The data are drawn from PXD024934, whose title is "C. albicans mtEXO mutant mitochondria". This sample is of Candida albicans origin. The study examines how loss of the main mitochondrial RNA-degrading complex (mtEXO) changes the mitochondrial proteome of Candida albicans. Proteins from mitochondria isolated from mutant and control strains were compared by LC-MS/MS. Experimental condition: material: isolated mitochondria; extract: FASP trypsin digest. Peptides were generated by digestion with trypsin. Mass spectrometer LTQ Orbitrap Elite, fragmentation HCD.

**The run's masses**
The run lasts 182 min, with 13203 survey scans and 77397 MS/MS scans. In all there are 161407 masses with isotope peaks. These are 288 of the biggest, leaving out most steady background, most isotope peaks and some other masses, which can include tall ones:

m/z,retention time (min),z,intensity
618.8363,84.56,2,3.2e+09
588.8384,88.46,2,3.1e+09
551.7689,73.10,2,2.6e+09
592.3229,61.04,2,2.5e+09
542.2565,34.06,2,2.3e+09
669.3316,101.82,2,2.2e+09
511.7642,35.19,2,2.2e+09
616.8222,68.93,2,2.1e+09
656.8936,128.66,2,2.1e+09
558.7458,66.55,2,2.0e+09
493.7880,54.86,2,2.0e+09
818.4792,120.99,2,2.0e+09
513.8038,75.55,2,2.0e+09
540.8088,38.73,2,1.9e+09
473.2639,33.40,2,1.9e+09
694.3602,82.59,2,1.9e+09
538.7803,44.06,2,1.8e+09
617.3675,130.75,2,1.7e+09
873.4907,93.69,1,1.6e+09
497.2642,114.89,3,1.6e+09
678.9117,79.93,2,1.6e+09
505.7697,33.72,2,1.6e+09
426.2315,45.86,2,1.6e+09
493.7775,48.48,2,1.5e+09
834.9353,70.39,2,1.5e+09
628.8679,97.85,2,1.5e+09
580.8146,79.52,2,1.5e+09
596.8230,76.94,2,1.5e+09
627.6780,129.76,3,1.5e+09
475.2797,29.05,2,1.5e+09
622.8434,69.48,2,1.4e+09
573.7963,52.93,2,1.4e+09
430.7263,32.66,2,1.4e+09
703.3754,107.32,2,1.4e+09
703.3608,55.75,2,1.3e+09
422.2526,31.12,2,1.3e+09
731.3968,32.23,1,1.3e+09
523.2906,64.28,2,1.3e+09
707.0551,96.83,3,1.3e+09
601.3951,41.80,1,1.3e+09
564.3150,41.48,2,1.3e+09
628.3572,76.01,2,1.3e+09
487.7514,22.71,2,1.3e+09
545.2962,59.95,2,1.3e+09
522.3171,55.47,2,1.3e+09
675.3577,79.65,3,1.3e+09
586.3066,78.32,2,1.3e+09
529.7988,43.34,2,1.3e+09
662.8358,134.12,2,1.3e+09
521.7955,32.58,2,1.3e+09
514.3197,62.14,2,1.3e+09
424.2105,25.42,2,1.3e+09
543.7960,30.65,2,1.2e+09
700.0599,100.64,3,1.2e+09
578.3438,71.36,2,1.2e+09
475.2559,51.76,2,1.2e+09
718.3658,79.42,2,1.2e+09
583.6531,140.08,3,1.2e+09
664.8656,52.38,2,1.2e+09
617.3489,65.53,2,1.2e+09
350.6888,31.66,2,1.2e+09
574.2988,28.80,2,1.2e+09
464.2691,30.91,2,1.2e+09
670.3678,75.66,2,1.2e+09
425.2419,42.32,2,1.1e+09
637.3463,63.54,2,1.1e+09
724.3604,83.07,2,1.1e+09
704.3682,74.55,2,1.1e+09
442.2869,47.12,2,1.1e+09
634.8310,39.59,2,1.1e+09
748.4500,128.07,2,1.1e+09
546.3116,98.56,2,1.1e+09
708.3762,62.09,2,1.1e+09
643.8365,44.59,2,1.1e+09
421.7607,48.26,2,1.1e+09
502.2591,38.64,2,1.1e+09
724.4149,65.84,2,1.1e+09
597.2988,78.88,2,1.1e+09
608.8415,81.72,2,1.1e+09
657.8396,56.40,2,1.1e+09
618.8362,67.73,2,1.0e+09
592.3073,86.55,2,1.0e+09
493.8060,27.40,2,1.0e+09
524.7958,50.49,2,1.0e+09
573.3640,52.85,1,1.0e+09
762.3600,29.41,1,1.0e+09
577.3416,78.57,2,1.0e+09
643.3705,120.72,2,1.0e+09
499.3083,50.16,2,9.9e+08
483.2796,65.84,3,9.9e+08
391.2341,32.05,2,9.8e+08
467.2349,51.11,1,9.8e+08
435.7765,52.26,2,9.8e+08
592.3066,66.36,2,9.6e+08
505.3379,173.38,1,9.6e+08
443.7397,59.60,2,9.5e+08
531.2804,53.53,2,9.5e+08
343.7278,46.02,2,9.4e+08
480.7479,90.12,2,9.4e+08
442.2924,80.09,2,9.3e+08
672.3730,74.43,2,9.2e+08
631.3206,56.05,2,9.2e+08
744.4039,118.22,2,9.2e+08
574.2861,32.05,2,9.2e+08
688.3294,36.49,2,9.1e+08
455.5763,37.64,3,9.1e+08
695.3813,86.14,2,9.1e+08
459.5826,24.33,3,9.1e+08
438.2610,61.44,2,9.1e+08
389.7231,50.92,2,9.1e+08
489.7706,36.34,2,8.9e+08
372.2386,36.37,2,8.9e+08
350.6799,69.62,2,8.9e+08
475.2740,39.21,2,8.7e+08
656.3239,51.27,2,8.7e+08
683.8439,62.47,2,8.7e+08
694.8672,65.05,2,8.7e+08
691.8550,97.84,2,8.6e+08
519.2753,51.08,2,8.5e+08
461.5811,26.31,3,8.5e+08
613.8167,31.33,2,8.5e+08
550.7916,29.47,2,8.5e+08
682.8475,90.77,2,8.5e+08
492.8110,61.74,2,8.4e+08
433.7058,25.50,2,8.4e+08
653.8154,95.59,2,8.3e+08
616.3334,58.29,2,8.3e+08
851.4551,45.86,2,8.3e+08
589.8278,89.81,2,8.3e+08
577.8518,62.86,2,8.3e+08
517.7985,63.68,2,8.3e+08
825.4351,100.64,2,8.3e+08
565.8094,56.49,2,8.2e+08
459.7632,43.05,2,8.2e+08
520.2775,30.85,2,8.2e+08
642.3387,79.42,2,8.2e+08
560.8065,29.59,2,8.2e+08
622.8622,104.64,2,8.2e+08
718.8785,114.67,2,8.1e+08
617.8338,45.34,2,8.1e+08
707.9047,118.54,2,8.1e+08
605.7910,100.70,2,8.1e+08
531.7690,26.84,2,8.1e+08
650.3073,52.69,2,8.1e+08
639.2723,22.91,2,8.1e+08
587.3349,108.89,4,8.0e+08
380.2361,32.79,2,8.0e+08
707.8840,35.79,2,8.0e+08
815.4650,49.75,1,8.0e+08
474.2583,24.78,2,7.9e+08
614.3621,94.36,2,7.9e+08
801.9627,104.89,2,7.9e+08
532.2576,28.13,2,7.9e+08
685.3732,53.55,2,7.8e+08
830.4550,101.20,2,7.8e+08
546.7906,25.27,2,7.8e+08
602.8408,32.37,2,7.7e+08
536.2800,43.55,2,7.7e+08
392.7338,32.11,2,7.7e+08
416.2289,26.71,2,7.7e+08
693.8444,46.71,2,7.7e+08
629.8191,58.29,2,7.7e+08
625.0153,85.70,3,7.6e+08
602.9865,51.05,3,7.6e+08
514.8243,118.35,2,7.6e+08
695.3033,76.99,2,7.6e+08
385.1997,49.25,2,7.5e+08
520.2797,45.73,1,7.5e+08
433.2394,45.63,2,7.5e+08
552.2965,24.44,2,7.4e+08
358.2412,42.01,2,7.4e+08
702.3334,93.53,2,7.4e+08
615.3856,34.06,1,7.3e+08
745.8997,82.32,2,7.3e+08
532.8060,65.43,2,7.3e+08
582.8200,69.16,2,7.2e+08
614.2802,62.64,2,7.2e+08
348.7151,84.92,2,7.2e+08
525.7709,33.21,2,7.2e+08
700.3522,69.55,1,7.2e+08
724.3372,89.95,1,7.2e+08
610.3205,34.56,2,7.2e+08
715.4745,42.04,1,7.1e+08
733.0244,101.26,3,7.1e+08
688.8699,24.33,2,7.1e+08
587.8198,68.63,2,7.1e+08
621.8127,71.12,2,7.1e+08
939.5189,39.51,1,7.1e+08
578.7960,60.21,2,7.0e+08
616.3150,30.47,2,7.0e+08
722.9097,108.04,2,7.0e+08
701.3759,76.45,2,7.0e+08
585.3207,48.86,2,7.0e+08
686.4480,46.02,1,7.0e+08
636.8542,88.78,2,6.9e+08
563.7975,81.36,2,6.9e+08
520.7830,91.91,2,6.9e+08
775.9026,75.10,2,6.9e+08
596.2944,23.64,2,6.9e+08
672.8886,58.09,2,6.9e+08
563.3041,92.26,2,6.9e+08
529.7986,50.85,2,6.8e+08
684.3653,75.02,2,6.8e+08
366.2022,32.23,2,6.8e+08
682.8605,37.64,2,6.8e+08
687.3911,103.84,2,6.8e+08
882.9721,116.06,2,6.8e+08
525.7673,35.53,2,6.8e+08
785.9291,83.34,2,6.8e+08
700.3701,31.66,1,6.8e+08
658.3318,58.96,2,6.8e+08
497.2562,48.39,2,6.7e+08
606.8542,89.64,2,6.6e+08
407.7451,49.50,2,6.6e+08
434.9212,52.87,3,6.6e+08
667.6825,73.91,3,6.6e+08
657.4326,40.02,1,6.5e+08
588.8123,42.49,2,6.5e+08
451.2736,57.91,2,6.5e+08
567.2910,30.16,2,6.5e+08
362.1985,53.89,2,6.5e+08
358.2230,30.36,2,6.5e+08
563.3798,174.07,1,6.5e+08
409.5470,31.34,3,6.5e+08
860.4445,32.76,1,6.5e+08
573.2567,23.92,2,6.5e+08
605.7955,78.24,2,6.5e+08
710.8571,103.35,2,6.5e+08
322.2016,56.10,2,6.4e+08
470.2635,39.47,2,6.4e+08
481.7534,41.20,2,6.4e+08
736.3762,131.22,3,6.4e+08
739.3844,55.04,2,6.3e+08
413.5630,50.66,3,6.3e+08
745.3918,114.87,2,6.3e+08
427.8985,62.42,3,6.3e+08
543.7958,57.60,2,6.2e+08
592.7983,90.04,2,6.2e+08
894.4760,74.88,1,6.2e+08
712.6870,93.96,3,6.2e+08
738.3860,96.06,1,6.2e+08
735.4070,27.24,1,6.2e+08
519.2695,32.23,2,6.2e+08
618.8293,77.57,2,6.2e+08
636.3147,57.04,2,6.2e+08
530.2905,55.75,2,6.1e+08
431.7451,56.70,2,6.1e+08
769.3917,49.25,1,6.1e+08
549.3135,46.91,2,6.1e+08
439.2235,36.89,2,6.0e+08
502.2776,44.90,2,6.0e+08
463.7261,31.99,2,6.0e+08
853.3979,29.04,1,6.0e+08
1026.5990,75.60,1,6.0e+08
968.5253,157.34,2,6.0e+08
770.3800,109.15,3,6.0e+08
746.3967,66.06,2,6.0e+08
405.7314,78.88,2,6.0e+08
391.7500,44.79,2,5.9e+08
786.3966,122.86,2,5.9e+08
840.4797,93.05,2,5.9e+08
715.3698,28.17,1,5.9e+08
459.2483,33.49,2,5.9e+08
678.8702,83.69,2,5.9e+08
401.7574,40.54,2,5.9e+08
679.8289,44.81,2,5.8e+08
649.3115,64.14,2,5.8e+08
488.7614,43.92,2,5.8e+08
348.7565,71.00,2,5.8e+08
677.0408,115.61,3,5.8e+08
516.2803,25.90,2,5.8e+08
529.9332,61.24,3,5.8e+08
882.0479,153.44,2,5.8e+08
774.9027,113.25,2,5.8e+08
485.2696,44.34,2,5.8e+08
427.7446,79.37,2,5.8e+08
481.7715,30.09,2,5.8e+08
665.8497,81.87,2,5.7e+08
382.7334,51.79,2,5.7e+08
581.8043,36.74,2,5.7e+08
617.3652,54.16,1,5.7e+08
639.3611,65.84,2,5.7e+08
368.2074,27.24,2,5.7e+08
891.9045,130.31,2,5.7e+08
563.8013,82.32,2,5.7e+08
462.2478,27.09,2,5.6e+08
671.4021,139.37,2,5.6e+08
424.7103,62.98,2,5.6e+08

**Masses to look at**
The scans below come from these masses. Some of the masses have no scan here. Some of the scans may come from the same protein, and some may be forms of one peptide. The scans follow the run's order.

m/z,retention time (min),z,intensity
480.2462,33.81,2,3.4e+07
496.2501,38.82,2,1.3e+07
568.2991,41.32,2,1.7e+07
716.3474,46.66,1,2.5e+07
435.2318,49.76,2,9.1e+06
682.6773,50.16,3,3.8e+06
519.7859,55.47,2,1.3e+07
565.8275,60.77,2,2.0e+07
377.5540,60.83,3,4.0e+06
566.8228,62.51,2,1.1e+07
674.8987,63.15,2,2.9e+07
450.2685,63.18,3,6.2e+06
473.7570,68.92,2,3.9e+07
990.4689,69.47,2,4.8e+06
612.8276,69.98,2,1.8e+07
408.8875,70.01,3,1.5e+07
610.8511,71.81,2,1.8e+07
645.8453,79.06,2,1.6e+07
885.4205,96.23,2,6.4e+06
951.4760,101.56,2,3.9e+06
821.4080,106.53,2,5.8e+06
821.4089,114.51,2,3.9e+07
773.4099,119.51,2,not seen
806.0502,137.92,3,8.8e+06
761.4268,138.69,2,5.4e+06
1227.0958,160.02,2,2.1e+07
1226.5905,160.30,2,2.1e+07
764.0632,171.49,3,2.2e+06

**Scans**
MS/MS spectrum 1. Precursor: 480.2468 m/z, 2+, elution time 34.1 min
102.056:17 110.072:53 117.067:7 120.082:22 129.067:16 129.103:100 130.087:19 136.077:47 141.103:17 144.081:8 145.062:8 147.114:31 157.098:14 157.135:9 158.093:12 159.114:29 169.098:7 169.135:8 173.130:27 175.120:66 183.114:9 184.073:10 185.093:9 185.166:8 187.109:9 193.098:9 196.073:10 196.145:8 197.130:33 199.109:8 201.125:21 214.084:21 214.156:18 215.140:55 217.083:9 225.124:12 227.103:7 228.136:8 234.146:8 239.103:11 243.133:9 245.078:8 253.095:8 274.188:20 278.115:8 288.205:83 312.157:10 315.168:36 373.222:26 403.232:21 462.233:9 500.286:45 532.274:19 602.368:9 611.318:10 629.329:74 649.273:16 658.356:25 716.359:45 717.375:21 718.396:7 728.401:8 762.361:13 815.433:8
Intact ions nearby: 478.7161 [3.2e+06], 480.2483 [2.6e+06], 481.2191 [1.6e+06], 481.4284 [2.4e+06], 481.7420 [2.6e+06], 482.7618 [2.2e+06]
Rank 1: GSSVEPDLR
Posterior probability: 0.99
Source protein: dynamin GTPase (MGM1, Q5AFB7)
Explained peaks:
- y1, 175.12
- y2, 288.21
- y3, 403.23
- y4, 500.29
- y5, 629.33
- y5++, 315.17
- y6, 728.40
- y7, 815.43
- b2, 145.06
- y1-NH3, 158.09
- y5-H2O, 611.32
- b3-H2O, 214.08
- a2, 117.07
- imm E, 102.06

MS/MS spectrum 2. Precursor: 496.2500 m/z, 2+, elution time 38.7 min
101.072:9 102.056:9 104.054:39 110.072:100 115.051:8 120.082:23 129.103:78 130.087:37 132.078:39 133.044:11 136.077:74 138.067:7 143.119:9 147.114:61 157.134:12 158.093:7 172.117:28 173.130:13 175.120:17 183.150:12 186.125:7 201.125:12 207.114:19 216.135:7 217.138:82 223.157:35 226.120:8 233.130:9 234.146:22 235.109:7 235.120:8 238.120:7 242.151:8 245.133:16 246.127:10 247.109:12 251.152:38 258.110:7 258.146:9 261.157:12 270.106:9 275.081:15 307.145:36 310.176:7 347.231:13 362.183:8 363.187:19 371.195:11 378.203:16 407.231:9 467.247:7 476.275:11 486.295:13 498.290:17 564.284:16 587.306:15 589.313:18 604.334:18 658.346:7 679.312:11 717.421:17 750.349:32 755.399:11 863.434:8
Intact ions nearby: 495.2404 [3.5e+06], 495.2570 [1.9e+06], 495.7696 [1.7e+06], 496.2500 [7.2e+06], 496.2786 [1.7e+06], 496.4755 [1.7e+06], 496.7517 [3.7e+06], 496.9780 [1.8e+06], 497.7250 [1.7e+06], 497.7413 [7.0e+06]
Rank 1: NC(cam)LQELSK
Posterior probability: 0.99
Source protein: RNA polymerase-associated protein CTR9 (CTR9, A0A1D8PQM5)
Explained peaks:
- y1, 147.11
- y2, 234.15
- y3, 347.23
- y4, 476.28
- y5, 604.33
- y6, 717.42
- b2, 275.08
- y1-H2O, 129.10
- y1-NH3, 130.09
- y2-H2O, 216.14
- y5-NH3, 587.31
- imm Q, 101.07
- imm E, 102.06
- imm C(cam), 133.04

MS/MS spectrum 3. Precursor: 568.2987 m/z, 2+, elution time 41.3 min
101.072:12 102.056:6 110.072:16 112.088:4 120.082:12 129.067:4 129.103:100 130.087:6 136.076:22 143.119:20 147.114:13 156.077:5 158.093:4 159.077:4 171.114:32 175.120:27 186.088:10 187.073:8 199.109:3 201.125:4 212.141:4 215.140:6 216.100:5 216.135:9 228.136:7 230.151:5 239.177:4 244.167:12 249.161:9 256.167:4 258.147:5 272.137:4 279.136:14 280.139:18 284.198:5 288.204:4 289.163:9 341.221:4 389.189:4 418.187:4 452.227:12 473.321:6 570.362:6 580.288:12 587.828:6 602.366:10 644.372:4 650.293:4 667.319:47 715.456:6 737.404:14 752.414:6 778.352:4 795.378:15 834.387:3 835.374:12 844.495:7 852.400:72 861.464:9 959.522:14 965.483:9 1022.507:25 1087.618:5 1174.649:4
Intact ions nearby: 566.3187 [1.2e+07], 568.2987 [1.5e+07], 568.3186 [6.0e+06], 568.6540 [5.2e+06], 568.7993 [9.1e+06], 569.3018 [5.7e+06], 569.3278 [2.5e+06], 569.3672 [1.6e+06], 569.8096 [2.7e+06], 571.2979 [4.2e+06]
Rank 1: LGLGQSQYNR
Posterior probability: 0.99
Source protein: RNA polymerase-associated protein CTR9 (CTR9, A0A1D8PQM5)
Explained peaks:
- y1, 175.12
- y2, 289.16
- y3, 452.23
- y4, 580.29
- y5, 667.32
- y6, 795.38
- y7, 852.40
- y8, 965.48
- y9, 1022.51
- b2, 171.11
- b3, 284.20
- b4, 341.22
- y1-NH3, 158.09
- y2-NH3, 272.14
- y5-NH3, 650.29
- y6-NH3, 778.35
- y6-H2O++, 389.19
- y7-H2O, 834.39
- y7-NH3, 835.37
- y7-NH3++, 418.19
- a2, 143.12
- int GQ, 186.09
- int QS, 216.10
- int GLG, 228.14
- imm Q, 101.07
- imm R-NH3, 112.09
- imm Y, 136.08

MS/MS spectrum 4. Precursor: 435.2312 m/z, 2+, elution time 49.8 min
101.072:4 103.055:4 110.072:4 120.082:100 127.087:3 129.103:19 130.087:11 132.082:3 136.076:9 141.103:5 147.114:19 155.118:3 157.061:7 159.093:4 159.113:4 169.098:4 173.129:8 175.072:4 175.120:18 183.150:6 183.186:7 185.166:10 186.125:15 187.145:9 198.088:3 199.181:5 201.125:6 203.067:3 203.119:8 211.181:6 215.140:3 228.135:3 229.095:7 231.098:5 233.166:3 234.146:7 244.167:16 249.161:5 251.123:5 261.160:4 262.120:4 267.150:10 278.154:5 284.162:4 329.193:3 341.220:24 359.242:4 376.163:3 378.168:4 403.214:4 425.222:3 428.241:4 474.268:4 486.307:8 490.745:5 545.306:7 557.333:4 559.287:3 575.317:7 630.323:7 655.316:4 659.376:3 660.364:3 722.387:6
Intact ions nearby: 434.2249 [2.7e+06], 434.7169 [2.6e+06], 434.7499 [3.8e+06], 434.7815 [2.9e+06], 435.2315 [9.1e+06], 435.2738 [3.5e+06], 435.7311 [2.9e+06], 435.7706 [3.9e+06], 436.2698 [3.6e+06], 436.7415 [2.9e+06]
Rank 1: FFNNLSK
Posterior probability: 0.95
Source protein: dynamin GTPase (MGM1, Q5AFB7)
Explained peaks:
- y1, 147.11
- y2, 234.15
- y5, 575.32
- y6, 722.39
- y1-H2O, 129.10
- y1-NH3, 130.09
- a2, 267.15
- int FNN, 376.16
- imm F, 120.08

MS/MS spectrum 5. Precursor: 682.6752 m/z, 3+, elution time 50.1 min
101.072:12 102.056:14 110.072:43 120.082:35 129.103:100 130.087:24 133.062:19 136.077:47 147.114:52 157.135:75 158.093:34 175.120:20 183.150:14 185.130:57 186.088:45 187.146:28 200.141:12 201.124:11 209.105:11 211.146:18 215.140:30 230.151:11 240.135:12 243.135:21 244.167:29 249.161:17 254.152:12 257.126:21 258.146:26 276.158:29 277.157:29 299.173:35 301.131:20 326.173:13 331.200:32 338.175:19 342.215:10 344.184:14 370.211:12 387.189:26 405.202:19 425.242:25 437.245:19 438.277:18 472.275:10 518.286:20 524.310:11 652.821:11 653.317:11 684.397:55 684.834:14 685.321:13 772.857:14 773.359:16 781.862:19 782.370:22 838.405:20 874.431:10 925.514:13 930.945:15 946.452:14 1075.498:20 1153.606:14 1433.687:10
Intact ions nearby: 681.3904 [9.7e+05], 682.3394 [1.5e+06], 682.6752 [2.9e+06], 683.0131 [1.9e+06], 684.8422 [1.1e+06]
Rank 1: LANALEETKENNAEIEEK selected as M+1
Posterior probability: 0.99
Source protein: RNA polymerase-associated protein CTR9 (CTR9, A0A1D8PQM5)
Explained peaks:
- y1, 147.11
- y2, 276.16
- y3, 405.20
- y4, 518.29
- y8, 946.45
- y9, 1075.50
- y11++, 652.82
- y12, 1433.69
- y13++, 781.86
- y14++, 838.41
- y16++, 930.95
- b2, 185.13
- b3, 299.17
- b4, 370.21
- y1-H2O, 129.10
- y1-NH3, 130.09
- y2-H2O, 258.15
- y3-H2O, 387.19
- y13-H2O++, 772.86
- y13-NH3++, 773.36
- a2, 157.14
- a4, 342.22
- int ANA, 257.13
- imm E, 102.06
- y11++ 13C, 653.32
- y13++ 13C, 782.37

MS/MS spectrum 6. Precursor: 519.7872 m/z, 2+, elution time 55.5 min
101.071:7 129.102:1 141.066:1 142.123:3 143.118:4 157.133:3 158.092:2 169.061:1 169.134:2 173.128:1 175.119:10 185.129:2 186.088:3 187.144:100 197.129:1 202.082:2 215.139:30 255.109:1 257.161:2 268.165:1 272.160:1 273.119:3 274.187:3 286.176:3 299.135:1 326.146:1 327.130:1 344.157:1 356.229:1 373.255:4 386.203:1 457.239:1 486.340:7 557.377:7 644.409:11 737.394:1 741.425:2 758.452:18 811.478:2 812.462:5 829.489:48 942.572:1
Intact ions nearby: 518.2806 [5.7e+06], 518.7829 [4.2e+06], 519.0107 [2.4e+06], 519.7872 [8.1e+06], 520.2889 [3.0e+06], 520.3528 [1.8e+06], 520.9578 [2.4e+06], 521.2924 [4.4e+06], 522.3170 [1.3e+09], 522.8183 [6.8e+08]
Rank 1: TSLTYNLAR
Posterior probability: 0.20
Alternatives: TLSTYNLAR (confidence 0.15)
These differ by one swap of neighbours.
Source protein: RNA polymerase-associated protein CTR9 (CTR9, A0A1D8PQM5), if the peptide is right
Explained peaks (top candidate):
- y1, 175.12
- y6, 737.39
- y1-NH3, 158.09

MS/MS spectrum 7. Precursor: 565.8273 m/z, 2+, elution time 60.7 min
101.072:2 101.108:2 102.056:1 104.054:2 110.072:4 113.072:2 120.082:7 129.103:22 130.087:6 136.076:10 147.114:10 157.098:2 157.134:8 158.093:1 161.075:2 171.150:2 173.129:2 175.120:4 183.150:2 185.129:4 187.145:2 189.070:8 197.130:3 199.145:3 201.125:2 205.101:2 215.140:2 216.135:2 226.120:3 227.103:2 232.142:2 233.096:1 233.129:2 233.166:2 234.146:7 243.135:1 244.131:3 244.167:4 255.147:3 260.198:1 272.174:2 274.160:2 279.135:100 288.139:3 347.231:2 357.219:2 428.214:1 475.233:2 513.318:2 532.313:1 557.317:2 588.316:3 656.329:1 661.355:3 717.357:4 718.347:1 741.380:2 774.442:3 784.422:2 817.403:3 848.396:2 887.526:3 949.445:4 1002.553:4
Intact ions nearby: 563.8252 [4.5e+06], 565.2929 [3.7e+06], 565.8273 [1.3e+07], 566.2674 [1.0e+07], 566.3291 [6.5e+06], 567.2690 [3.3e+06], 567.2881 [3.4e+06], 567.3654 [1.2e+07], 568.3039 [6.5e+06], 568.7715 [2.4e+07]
Rank 1: KDLLENALSK
Posterior probability: 0.99
Source protein: dynamin GTPase (MGM1, Q5AFB7)
Explained peaks:
- y1, 147.11
- y2, 234.15
- y3, 347.23
- y5, 532.31
- y6, 661.36
- y7, 774.44
- y8, 887.53
- y9, 1002.55
- b2, 244.13
- b3, 357.22
- b7, 784.42
- y1-H2O, 129.10
- y1-NH3, 130.09
- b2-H2O, 226.12
- b2-NH3, 227.10
- a1, 101.11
- a2, 216.14
- precursor-NH3++, 557.32
- imm E, 102.06

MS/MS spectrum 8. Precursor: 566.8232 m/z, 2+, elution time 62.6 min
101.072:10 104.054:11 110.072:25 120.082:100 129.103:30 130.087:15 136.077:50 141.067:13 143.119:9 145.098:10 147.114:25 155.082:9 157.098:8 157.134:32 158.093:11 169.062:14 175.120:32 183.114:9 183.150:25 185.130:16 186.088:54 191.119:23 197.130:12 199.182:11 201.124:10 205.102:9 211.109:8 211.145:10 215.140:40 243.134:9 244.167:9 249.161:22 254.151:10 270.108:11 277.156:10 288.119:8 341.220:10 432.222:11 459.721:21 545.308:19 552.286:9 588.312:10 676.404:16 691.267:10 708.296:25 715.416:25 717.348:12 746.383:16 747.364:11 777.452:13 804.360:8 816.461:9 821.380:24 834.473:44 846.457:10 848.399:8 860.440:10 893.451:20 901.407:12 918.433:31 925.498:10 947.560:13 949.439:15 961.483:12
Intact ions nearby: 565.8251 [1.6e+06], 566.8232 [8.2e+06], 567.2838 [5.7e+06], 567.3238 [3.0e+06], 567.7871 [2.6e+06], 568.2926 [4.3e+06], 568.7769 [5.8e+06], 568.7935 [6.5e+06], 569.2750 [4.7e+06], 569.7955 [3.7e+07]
Rank 1: ANLGTSTLLSR
Posterior probability: 0.99
Source protein: RNA polymerase-associated protein CTR9 (CTR9, A0A1D8PQM5)
Explained peaks:
- y1, 175.12
- y6, 676.40
- y7, 777.45
- y8, 834.47
- y9, 947.56
- b2, 186.09
- y8-H2O, 816.46
- b2-NH3, 169.06
- a2, 158.09

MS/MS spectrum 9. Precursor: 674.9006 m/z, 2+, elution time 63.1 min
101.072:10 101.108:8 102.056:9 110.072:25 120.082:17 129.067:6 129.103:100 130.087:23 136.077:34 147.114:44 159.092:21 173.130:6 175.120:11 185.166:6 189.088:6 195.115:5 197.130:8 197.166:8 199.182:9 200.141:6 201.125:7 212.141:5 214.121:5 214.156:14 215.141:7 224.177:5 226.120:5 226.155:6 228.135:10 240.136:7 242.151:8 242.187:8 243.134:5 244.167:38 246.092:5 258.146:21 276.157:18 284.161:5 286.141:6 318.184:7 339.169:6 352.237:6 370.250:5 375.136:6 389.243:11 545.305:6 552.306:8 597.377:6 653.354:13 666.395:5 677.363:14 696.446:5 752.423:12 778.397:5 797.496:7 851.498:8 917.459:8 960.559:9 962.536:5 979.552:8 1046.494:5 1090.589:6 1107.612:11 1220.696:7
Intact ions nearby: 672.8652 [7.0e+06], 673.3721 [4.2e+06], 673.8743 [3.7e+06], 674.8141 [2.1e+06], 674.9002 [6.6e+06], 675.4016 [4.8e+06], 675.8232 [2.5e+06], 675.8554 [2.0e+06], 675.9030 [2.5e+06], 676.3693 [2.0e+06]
Rank 1: KLQQVVTYLEK
Posterior probability: 0.99
Source protein: dynamin GTPase (MGM1, Q5AFB7)
Explained peaks:
- y1, 147.11
- y2, 276.16
- y3, 389.24
- y4, 552.31
- y5, 653.35
- y6, 752.42
- y7, 851.50
- y8, 979.55
- y9, 1107.61
- y10, 1220.70
- b2, 242.19
- b3, 370.25
- b5, 597.38
- b6, 696.45
- b7, 797.50
- b8, 960.56
- y1-H2O, 129.10
- y1-NH3, 130.09
- y2-H2O, 258.15
- y9-NH3, 1090.59
- y9-H2O++, 545.31
- b2-H2O, 224.18
- b3-H2O, 352.24
- a1, 101.11
- int VT-CO, 173.13
- int QV-CO, 200.14
- int VT, 201.13
- int LQ-CO, 214.16
- int LE-CO, 215.14
- int QV, 228.14
- int LQ, 242.15
- int LE, 243.13
- imm Q, 101.07
- imm E, 102.06
- imm Y, 136.08

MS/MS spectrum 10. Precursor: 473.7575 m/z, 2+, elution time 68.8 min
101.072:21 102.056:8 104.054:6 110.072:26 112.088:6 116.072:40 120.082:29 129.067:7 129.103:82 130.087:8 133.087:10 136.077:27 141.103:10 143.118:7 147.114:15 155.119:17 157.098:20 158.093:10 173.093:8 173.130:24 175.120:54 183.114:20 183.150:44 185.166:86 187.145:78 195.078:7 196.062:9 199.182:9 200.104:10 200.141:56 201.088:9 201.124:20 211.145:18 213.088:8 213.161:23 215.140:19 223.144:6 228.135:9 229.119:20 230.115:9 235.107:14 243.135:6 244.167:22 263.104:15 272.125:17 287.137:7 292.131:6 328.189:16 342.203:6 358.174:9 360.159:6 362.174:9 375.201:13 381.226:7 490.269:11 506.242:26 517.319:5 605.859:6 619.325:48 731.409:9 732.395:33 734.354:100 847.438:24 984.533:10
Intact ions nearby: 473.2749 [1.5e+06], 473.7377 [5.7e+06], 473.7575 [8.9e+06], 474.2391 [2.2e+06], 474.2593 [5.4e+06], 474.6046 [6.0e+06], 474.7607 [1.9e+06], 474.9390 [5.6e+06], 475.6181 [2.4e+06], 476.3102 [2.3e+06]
Rank 1: VLDLMAER
Posterior probability: 0.99
Source protein: dynamin GTPase (MGM1, Q5AFB7)
Explained peaks:
- y1, 175.12
- y3, 375.20
- y4, 506.24
- y5, 619.33
- y6, 734.35
- y7, 847.44
- b2, 213.16
- b3, 328.19
- y1-NH3, 158.09
- y2-NH3, 287.14
- y3-NH3, 358.17
- a2, 185.17
- int LDL, 342.20
- int DLM, 360.16
- imm E, 102.06
- imm M, 104.05
- imm R-NH3, 112.09

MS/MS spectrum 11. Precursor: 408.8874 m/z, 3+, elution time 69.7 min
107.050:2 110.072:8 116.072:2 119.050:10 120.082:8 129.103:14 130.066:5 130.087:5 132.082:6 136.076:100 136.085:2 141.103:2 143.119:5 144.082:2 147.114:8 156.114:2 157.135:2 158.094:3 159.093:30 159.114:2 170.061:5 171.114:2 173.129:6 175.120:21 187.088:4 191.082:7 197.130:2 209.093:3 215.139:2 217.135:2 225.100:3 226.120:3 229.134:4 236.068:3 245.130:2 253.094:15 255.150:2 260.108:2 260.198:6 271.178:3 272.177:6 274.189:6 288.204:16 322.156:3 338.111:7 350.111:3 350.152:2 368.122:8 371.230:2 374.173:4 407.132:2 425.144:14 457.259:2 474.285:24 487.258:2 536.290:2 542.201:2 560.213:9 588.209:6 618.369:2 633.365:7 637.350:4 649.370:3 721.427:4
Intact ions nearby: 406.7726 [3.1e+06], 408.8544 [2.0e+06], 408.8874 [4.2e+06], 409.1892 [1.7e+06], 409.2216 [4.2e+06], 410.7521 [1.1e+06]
Rank 1: YWNKPFELK
Posterior probability: 0.99
Source protein: dynamin GTPase (MGM1, Q5AFB7)
Explained peaks:
- y1, 147.11
- y2, 260.20
- y5, 633.37
- b2, 350.15
- y1-H2O, 129.10
- y1-NH3, 130.09
- y3-H2O, 371.23
- a2, 322.16
- int PFE, 374.17
- int PFEL, 487.26
- imm F, 120.08
- imm Y, 136.08
- imm W, 159.09
Probable second peptide in the scan: DHDGYYWIR [z=3] - y1 175.12, b2 253.09, y2 288.20, b3 368.12, b4 425.14, y3 474.29, b5 588.21, y4 637.35

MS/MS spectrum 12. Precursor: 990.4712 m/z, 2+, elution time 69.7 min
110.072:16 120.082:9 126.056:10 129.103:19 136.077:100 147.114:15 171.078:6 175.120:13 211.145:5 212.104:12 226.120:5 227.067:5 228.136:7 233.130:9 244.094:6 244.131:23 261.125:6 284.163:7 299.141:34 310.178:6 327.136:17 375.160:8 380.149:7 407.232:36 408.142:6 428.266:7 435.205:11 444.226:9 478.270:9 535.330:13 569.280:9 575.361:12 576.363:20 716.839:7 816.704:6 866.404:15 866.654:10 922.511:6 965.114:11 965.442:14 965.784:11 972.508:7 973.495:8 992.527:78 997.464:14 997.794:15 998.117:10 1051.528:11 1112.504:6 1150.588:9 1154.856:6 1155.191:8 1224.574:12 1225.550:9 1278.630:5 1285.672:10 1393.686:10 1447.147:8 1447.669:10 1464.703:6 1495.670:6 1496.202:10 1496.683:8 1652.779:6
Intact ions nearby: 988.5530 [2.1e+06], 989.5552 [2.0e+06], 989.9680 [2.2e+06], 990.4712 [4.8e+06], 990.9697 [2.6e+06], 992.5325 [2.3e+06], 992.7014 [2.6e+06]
Rank 1: YYSTADQVENC(cam)IKPYK selected as M+1
Posterior probability: 0.99
Source protein: dynamin GTPase (MGM1, Q5AFB7)
Explained peaks:
- y1, 147.11
- y2, 310.18
- y3, 407.23
- y4, 535.33
- y8, 1051.53
- y9, 1150.59
- y11, 1393.69
- y12, 1464.70
- y14, 1652.78
- b2, 327.14
- y1-H2O, 129.10
- a2, 299.14
- imm Y, 136.08

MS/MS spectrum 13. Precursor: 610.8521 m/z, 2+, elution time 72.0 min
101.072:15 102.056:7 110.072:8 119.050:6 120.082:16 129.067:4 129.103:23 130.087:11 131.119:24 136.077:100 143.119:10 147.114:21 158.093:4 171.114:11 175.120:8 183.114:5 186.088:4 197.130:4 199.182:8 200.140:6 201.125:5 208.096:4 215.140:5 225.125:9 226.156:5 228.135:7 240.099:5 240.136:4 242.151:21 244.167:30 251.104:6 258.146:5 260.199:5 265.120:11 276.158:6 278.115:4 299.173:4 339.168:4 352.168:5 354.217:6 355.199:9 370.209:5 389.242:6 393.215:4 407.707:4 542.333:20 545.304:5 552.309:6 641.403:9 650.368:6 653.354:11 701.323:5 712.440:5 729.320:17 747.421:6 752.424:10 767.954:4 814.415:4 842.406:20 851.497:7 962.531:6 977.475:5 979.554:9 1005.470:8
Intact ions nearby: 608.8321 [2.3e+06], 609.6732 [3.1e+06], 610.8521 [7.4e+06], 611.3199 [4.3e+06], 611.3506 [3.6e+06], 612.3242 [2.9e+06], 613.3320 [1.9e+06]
Compared with scan 9, this peptide measures about 128.10 Da lighter. The peaks in common include scan 9's y1, y2, y3, y4, y5, y6, y7 and y8. Shifted by that mass: that scan's b3 to 242.15 (b2 here).
Rank 1: LQQVVTYLEK
Posterior probability: 0.99
Source protein: dynamin GTPase (MGM1, Q5AFB7)
Explained peaks:
- y1, 147.11
- y2, 276.16
- y3, 389.24
- y4, 552.31
- y5, 653.35
- y6, 752.42
- y7, 851.50
- y8, 979.55
- b2, 242.15
- b3, 370.21
- y1-H2O, 129.10
- y1-NH3, 130.09
- y2-H2O, 258.15
- y8-NH3, 962.53
- y9-H2O++, 545.30
- b2-NH3, 225.13
- imm Q, 101.07
- imm E, 102.06
- imm Y, 136.08
Probable second peptide in the scan: VNDRDELYNAVGIQPK [z=3] - y2 244.17, y5 542.33, y6 641.40, y7 712.44, b6 729.32, b7 842.41, b8 1005.47

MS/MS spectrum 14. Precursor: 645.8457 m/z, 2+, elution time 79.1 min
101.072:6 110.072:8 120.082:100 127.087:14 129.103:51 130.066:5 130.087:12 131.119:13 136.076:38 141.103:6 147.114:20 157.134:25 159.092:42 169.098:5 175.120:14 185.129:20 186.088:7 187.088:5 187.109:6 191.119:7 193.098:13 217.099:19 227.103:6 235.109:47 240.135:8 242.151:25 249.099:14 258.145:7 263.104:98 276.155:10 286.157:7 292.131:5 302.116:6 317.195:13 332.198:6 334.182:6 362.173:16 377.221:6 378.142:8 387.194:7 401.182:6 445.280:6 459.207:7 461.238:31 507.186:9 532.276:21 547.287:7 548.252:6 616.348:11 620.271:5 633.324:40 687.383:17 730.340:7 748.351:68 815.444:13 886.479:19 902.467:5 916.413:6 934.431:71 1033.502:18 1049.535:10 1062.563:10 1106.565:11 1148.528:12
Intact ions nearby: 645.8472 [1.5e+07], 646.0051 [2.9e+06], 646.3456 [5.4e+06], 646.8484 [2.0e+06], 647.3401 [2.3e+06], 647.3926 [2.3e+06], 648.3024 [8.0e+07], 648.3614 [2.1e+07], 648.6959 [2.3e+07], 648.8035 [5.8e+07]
Rank 1: ALGYAQAALDAAR
Posterior probability: 0.99
Source protein: RNA polymerase-associated protein CTR9 (CTR9, A0A1D8PQM5)
Explained peaks:
- y1, 175.12
- y3, 317.20
- y6, 616.35
- y7, 687.38
- y8, 815.44
- y9, 886.48
- y10, 1049.54
- y11, 1106.57
- b2, 185.13
- b3, 242.15
- a2, 157.13
- imm Q, 101.07
- imm Y, 136.08

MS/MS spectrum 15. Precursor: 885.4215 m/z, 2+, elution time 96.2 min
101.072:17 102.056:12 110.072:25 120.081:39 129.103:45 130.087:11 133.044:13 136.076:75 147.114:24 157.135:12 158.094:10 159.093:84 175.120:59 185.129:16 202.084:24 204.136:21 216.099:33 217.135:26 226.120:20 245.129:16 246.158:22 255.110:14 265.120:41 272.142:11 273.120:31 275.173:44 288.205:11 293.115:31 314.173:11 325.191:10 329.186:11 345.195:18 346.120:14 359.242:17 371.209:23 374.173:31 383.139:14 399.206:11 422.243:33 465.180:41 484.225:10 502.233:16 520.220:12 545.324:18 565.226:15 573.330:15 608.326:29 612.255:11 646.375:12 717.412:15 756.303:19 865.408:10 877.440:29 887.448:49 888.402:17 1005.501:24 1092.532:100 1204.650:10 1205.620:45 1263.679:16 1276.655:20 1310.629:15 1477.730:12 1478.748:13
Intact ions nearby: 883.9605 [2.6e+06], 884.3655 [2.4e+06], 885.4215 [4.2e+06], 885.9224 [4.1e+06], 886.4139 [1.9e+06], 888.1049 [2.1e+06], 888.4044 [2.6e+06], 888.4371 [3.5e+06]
Rank 1: YESNALSQC(cam)ATWLAR
Posterior probability: 0.99
Source protein: RNA polymerase-associated protein CTR9 (CTR9, A0A1D8PQM5)
Explained peaks:
- y1, 175.12
- y2, 246.16
- y3, 359.24
- y4, 545.32
- y5, 646.38
- y6, 717.41
- y7, 877.44
- y8, 1005.50
- y9, 1092.53
- y10, 1205.62
- y11, 1276.66
- y13, 1477.73
- b2, 293.12
- b5, 565.23
- y1-NH3, 158.09
- a2, 265.12
- int AL-CO, 157.14
- int AL, 185.13
- int SN, 202.08
- int SQ, 216.10
- int SNA-H2O, 255.11
- int SNA, 273.12
- int LSQ, 329.19
- int WLA, 371.21
- imm Q, 101.07
- imm E, 102.06
- imm C(cam), 133.04
- imm Y, 136.08
- imm W, 159.09

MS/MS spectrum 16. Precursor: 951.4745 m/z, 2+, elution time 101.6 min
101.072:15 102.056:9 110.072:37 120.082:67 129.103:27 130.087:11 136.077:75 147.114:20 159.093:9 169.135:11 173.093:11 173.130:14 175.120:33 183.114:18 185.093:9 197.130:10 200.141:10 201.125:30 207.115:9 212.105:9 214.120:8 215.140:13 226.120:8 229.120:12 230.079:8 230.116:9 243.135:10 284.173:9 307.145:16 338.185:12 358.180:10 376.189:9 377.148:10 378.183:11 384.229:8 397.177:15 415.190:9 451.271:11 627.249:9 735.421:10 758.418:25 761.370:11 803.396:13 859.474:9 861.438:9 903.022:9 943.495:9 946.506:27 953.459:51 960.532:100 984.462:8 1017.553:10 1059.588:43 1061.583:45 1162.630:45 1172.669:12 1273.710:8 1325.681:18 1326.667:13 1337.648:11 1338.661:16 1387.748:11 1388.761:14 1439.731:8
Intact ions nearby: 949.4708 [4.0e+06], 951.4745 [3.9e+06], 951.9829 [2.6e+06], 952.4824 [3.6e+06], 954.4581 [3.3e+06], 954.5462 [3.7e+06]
Rank 1: not identified

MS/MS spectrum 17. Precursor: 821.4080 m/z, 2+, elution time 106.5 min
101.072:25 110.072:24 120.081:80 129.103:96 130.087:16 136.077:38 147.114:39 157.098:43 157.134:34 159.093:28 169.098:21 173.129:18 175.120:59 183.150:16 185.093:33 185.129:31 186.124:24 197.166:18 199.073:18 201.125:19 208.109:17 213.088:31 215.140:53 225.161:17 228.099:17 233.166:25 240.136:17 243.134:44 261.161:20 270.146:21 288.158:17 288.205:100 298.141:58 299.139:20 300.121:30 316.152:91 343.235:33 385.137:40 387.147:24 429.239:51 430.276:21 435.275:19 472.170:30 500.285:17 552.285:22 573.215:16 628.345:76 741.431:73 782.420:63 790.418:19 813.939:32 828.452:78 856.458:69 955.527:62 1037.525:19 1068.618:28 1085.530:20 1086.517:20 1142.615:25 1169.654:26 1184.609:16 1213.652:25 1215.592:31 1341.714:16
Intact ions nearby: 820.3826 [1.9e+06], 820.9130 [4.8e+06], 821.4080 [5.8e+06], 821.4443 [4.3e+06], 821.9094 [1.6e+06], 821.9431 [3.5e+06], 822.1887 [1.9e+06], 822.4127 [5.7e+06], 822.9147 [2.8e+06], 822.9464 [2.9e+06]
Rank 1: SPDGDTLVDLPQDLR selected as M+1
Posterior probability: 0.90
Source protein: RNA polymerase-associated protein CTR9 (CTR9, A0A1D8PQM5)
Explained peaks:
- y1, 175.12
- y2, 288.21
- y5, 628.35
- y6, 741.43
- y7, 856.46
- y8, 955.53
- y9, 1068.62
- y10, 1169.65
- y12, 1341.71
- b2, 185.09
- b3, 300.12
- b5, 472.17
- b6, 573.22
- a2, 157.10
- int PDGD, 385.14
- int DTLV, 429.24
- imm Q, 101.07

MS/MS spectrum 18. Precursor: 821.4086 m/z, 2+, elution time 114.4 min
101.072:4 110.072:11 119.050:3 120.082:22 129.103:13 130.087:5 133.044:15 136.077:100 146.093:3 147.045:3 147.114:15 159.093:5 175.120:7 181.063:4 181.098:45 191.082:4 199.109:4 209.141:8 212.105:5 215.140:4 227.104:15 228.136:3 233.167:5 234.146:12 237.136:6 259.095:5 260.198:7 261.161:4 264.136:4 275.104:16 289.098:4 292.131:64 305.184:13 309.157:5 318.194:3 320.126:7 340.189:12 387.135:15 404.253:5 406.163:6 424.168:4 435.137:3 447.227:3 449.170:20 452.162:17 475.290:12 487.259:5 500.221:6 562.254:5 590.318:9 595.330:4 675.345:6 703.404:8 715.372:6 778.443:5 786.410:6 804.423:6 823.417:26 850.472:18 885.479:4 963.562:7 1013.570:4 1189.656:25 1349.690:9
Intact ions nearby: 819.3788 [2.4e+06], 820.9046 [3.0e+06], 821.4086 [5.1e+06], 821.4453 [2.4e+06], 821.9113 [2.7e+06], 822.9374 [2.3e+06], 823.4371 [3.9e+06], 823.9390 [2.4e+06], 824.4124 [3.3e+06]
Rank 1: YQC(cam)PEIFLDAVASK selected as M+1
Posterior probability: 0.99
Source protein: dynamin GTPase (MGM1, Q5AFB7)
Explained peaks:
- y1, 147.11
- y2, 234.15
- y3, 305.18
- y4, 404.25
- y5, 475.29
- y6, 590.32
- y7, 703.40
- y8, 850.47
- y9, 963.56
- y11, 1189.66
- y11++, 595.33
- y12, 1349.69
- y12++, 675.35
- b2, 292.13
- b3, 452.16
- y1-H2O, 129.10
- y1-NH3, 130.09
- b2-NH3, 275.10
- b3-NH3, 435.14
- a2, 264.14
- a3, 424.17
- int PE-CO, 199.11
- int PE, 227.10
- int IF-CO, 233.17
- int IF, 261.16
- int QC(cam), 289.10
- int PEI, 340.19
- int C(cam)PE, 387.14
- int FLDA, 447.23
- int PEIF, 487.26
- int C(cam)PEI, 500.22
- int PEIFLD, 715.37
- imm Q, 101.07
- imm F, 120.08
- imm C(cam), 133.04
- imm Y, 136.08

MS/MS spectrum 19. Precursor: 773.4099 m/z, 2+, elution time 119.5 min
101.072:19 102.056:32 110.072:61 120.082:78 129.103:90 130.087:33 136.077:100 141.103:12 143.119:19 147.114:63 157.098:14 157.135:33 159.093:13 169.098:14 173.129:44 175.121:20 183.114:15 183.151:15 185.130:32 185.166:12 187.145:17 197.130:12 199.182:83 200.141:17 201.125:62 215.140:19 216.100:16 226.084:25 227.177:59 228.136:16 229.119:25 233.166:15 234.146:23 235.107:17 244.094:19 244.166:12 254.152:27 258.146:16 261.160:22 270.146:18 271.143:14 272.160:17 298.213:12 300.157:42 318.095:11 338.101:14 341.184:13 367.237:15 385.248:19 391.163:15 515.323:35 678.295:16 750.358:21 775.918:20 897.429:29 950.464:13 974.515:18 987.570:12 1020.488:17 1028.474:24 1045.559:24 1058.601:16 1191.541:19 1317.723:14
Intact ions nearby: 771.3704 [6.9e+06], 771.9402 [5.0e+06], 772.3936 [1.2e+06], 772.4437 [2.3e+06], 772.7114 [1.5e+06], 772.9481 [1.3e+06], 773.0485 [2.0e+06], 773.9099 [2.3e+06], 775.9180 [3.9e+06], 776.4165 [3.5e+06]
Rank 1: AIDILTQLASDEEK
Posterior probability: 0.90
Source protein: RNA polymerase-associated protein CTR9 (CTR9, A0A1D8PQM5)
Explained peaks:
- y1, 147.11
- y6, 678.30
- y9, 1020.49
- b2, 185.13
- b3, 300.16
- y1-H2O, 129.10
- y1-NH3, 130.09
- y2-H2O, 258.15
- a2, 157.14
- a3, 272.16
- imm Q, 101.07
- imm E, 102.06
Probable second peptide in the scan: LIASIASNAVDIVEK [z=2] - b2 227.18, b3 298.21, b4 385.25, y9 974.52, y10 1045.56

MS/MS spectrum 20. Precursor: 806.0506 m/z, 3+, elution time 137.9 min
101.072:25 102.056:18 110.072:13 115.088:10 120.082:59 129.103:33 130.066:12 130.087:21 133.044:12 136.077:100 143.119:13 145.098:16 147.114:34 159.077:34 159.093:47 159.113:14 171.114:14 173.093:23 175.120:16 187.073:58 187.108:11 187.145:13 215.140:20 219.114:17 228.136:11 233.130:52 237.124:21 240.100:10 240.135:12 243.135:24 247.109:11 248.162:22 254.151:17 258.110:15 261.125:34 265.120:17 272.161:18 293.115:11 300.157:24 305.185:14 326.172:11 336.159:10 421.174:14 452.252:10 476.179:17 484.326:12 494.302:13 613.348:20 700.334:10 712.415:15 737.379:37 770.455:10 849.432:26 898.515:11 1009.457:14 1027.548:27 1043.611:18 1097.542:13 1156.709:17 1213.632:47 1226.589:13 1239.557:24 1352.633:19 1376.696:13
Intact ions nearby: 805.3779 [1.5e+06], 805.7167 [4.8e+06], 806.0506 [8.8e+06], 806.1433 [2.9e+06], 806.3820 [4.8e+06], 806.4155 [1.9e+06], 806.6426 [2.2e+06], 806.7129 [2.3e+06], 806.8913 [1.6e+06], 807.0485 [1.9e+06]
Rank 1: DALETYEQLLTEC(cam)PHYFSAK selected as M+1
Posterior probability: 0.90
Source protein: RNA polymerase-associated protein CTR9 (CTR9, A0A1D8PQM5)
Explained peaks:
- y1, 147.11
- y3, 305.19
- y4, 452.25
- y7, 849.43
- y8, 1009.46
- y10, 1239.56
- y11, 1352.63
- b2, 187.07
- b3, 300.16
- y1-H2O, 129.10
- y1-NH3, 130.09
- a2, 159.08
- a3, 272.16
- int YEQ, 421.17
- imm Q, 101.07
- imm E, 102.06
- imm H, 110.07
- imm F, 120.08
- imm C(cam), 133.04
- imm Y, 136.08

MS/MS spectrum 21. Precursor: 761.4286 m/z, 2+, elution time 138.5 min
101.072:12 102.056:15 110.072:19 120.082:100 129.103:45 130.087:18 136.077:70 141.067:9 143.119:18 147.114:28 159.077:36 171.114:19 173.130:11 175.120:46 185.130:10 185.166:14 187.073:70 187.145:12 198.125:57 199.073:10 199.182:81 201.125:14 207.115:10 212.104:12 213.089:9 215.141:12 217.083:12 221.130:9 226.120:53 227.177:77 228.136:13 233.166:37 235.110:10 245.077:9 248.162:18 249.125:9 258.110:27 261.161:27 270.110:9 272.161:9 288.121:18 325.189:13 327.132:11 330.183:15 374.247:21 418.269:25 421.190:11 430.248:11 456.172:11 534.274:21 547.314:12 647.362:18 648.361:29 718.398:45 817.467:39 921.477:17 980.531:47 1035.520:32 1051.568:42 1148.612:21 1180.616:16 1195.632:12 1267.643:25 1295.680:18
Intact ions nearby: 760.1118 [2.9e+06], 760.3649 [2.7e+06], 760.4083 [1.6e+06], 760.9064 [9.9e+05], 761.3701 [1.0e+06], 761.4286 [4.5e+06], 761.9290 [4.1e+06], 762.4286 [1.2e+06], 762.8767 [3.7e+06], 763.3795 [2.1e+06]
Rank 1: ILFLNC(cam)ITEGITK
Posterior probability: 0.99
Source protein: RNA polymerase-associated protein CTR9 (CTR9, A0A1D8PQM5)
Explained peaks:
- y1, 147.11
- y2, 248.16
- y4, 418.27
- y5, 547.31
- y6, 648.36
- y8, 921.48
- y9, 1035.52
- y10, 1148.61
- y11, 1295.68
- b2, 227.18
- b3, 374.25
- y1-H2O, 129.10
- y1-NH3, 130.09
- a2, 199.18
- int TEG-H2O, 270.11
- int GIT, 272.16
- int TEG, 288.12
- imm E, 102.06
- imm F, 120.08

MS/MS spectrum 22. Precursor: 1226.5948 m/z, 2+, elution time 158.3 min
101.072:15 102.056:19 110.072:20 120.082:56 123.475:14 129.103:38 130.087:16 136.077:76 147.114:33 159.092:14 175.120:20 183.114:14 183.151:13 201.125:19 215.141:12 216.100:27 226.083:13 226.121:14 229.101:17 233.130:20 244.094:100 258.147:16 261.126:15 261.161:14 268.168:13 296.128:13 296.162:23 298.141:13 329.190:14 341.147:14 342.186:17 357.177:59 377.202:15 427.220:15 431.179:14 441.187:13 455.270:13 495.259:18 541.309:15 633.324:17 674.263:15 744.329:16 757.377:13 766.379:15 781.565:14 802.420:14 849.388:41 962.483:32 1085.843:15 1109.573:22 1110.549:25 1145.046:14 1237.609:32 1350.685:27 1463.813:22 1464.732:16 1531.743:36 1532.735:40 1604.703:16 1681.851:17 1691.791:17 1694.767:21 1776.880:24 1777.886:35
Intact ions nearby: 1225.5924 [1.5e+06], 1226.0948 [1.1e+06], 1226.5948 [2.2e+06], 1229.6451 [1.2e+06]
Rank 1: NELSDDPSELIQFLTDQQTEK selected as M+2
Posterior probability: 0.99
Source protein: RNA polymerase-associated protein CTR9 (CTR9, A0A1D8PQM5)
Explained peaks:
- y1, 147.11
- y3, 377.20
- y5, 633.32
- y7, 849.39
- y8, 962.48
- y10, 1237.61
- y11, 1350.69
- y15, 1776.88
- b2, 244.09
- b3, 357.18
- b6, 674.26
- y1-H2O, 129.10
- y1-NH3, 130.09
- y2-H2O, 258.15
- b2-H2O, 226.08
- a2, 216.10
- int PSEL, 427.22
- int LSDD, 431.18
- imm Q, 101.07
- imm E, 102.06
- imm F, 120.08
- y15 13C, 1777.89

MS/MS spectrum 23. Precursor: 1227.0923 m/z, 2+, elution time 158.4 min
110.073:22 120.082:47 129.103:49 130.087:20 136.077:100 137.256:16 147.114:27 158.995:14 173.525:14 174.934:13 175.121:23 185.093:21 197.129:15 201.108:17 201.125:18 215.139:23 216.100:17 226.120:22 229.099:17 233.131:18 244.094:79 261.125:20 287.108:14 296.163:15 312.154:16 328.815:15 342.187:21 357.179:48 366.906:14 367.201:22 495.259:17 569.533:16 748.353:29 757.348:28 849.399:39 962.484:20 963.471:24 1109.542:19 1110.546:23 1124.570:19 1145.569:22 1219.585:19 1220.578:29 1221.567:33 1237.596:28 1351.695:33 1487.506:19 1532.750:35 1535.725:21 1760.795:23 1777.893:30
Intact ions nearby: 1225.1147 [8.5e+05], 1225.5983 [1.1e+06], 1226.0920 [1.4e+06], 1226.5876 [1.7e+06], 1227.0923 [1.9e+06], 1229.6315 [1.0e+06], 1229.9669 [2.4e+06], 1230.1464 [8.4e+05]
Rank 1: NELSDDPSELIQFLTDQQTEK selected as M+3
Posterior probability: 0.85
Alternatives: NELSDDPSELIQ(deam)FLTDQQTEK selected as M+2 (confidence 0.05)
The 1 Da shift has two readings: isotope or deamidation.
Source protein: RNA polymerase-associated protein CTR9 (CTR9, A0A1D8PQM5)
Explained peaks (top candidate):
- y1, 147.11
- y6, 748.35
- y7, 849.40
- y8, 962.48
- b2, 244.09
- b3, 357.18
- y1-H2O, 129.10
- y1-NH3, 130.09
- y10-NH3, 1220.58
- a2, 216.10
- imm F, 120.08

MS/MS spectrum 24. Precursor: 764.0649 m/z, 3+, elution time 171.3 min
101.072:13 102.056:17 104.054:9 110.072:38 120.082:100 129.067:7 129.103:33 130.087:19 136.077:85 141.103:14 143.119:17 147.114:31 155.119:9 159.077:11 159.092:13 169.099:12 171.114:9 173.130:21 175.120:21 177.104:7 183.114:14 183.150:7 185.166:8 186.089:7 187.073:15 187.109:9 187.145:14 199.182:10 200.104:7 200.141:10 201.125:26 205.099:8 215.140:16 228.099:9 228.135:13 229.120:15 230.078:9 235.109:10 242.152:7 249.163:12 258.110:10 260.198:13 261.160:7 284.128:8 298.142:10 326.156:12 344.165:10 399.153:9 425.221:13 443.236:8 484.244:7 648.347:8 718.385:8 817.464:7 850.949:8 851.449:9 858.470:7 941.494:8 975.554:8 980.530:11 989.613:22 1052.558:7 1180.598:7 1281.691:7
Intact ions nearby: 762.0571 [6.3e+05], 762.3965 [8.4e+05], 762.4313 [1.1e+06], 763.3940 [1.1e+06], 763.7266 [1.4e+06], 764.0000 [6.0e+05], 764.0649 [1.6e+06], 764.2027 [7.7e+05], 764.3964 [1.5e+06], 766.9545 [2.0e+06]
Rank 1: DSLNDISVYLNLGHVLC(cam)DLK selected as M+2
Posterior probability: 0.90
Source protein: RNA polymerase-associated protein CTR9 (CTR9, A0A1D8PQM5)
Explained peaks:
- y1, 147.11
- y2, 260.20
- y5, 648.35
- y8, 941.49
- y1-H2O, 129.10
- y1-NH3, 130.09
- b3-H2O, 298.14
- imm H, 110.07
- imm Y, 136.08

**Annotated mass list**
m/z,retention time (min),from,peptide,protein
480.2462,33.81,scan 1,GSSVEPDLR,MGM1
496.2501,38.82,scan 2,NC(cam)LQELSK,CTR9
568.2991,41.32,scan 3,LGLGQSQYNR,CTR9
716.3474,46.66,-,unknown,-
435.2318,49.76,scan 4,FFNNLSK,MGM1
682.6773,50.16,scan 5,LANALEETKENNAEIEEK selected as M+1,CTR9
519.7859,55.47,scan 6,TSLTYNLAR (only a guess),"CTR9, if the peptide is right"
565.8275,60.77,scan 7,KDLLENALSK,MGM1
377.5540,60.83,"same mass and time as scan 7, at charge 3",KDLLENALSK,MGM1
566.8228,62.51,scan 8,ANLGTSTLLSR,CTR9
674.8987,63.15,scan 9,KLQQVVTYLEK,MGM1
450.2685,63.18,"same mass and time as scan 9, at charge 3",KLQQVVTYLEK,MGM1
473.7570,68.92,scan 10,VLDLMAER,MGM1
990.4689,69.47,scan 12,YYSTADQVENC(cam)IKPYK selected as M+1,MGM1
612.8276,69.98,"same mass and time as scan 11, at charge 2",YWNKPFELK,MGM1
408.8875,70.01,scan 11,YWNKPFELK,MGM1
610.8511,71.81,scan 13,LQQVVTYLEK,MGM1
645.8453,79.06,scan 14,ALGYAQAALDAAR,CTR9
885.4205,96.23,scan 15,YESNALSQC(cam)ATWLAR,CTR9
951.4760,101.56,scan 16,unknown,-
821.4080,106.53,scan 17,SPDGDTLVDLPQDLR selected as M+1,CTR9
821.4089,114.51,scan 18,YQC(cam)PEIFLDAVASK selected as M+1,MGM1
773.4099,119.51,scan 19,AIDILTQLASDEEK,CTR9
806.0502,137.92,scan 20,DALETYEQLLTEC(cam)PHYFSAK selected as M+1,CTR9
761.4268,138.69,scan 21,ILFLNC(cam)ITEGITK,CTR9
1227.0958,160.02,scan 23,NELSDDPSELIQFLTDQQTEK selected as M+3,CTR9
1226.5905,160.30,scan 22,NELSDDPSELIQFLTDQQTEK selected as M+2,CTR9
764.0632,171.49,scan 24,DSLNDISVYLNLGHVLC(cam)DLK selected as M+2,CTR9

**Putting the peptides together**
- Scans 1, 4, 7, 9, 10, 11, 12, 13 and 18: 9 peptides of dynamin GTPase (MGM1, Q5AFB7). These scans cover residues 561-586, 662-677, 720-730, 790-803, 832-838 and 861-870 of its 897 residues.
- Scans 2, 3, 5, 8, 14, 15, 17, 19, 20, 21, 22, 23 and 24: 12 peptides of RNA polymerase-associated protein CTR9 (CTR9, A0A1D8PQM5). These scans cover residues 38-58, 280-287, 344-358, 388-397, 548-562, 580-599, 602-614, 746-765, 813-825, 870-883 and 896-924 of its 1091 residues. Scan 6 may belong here too.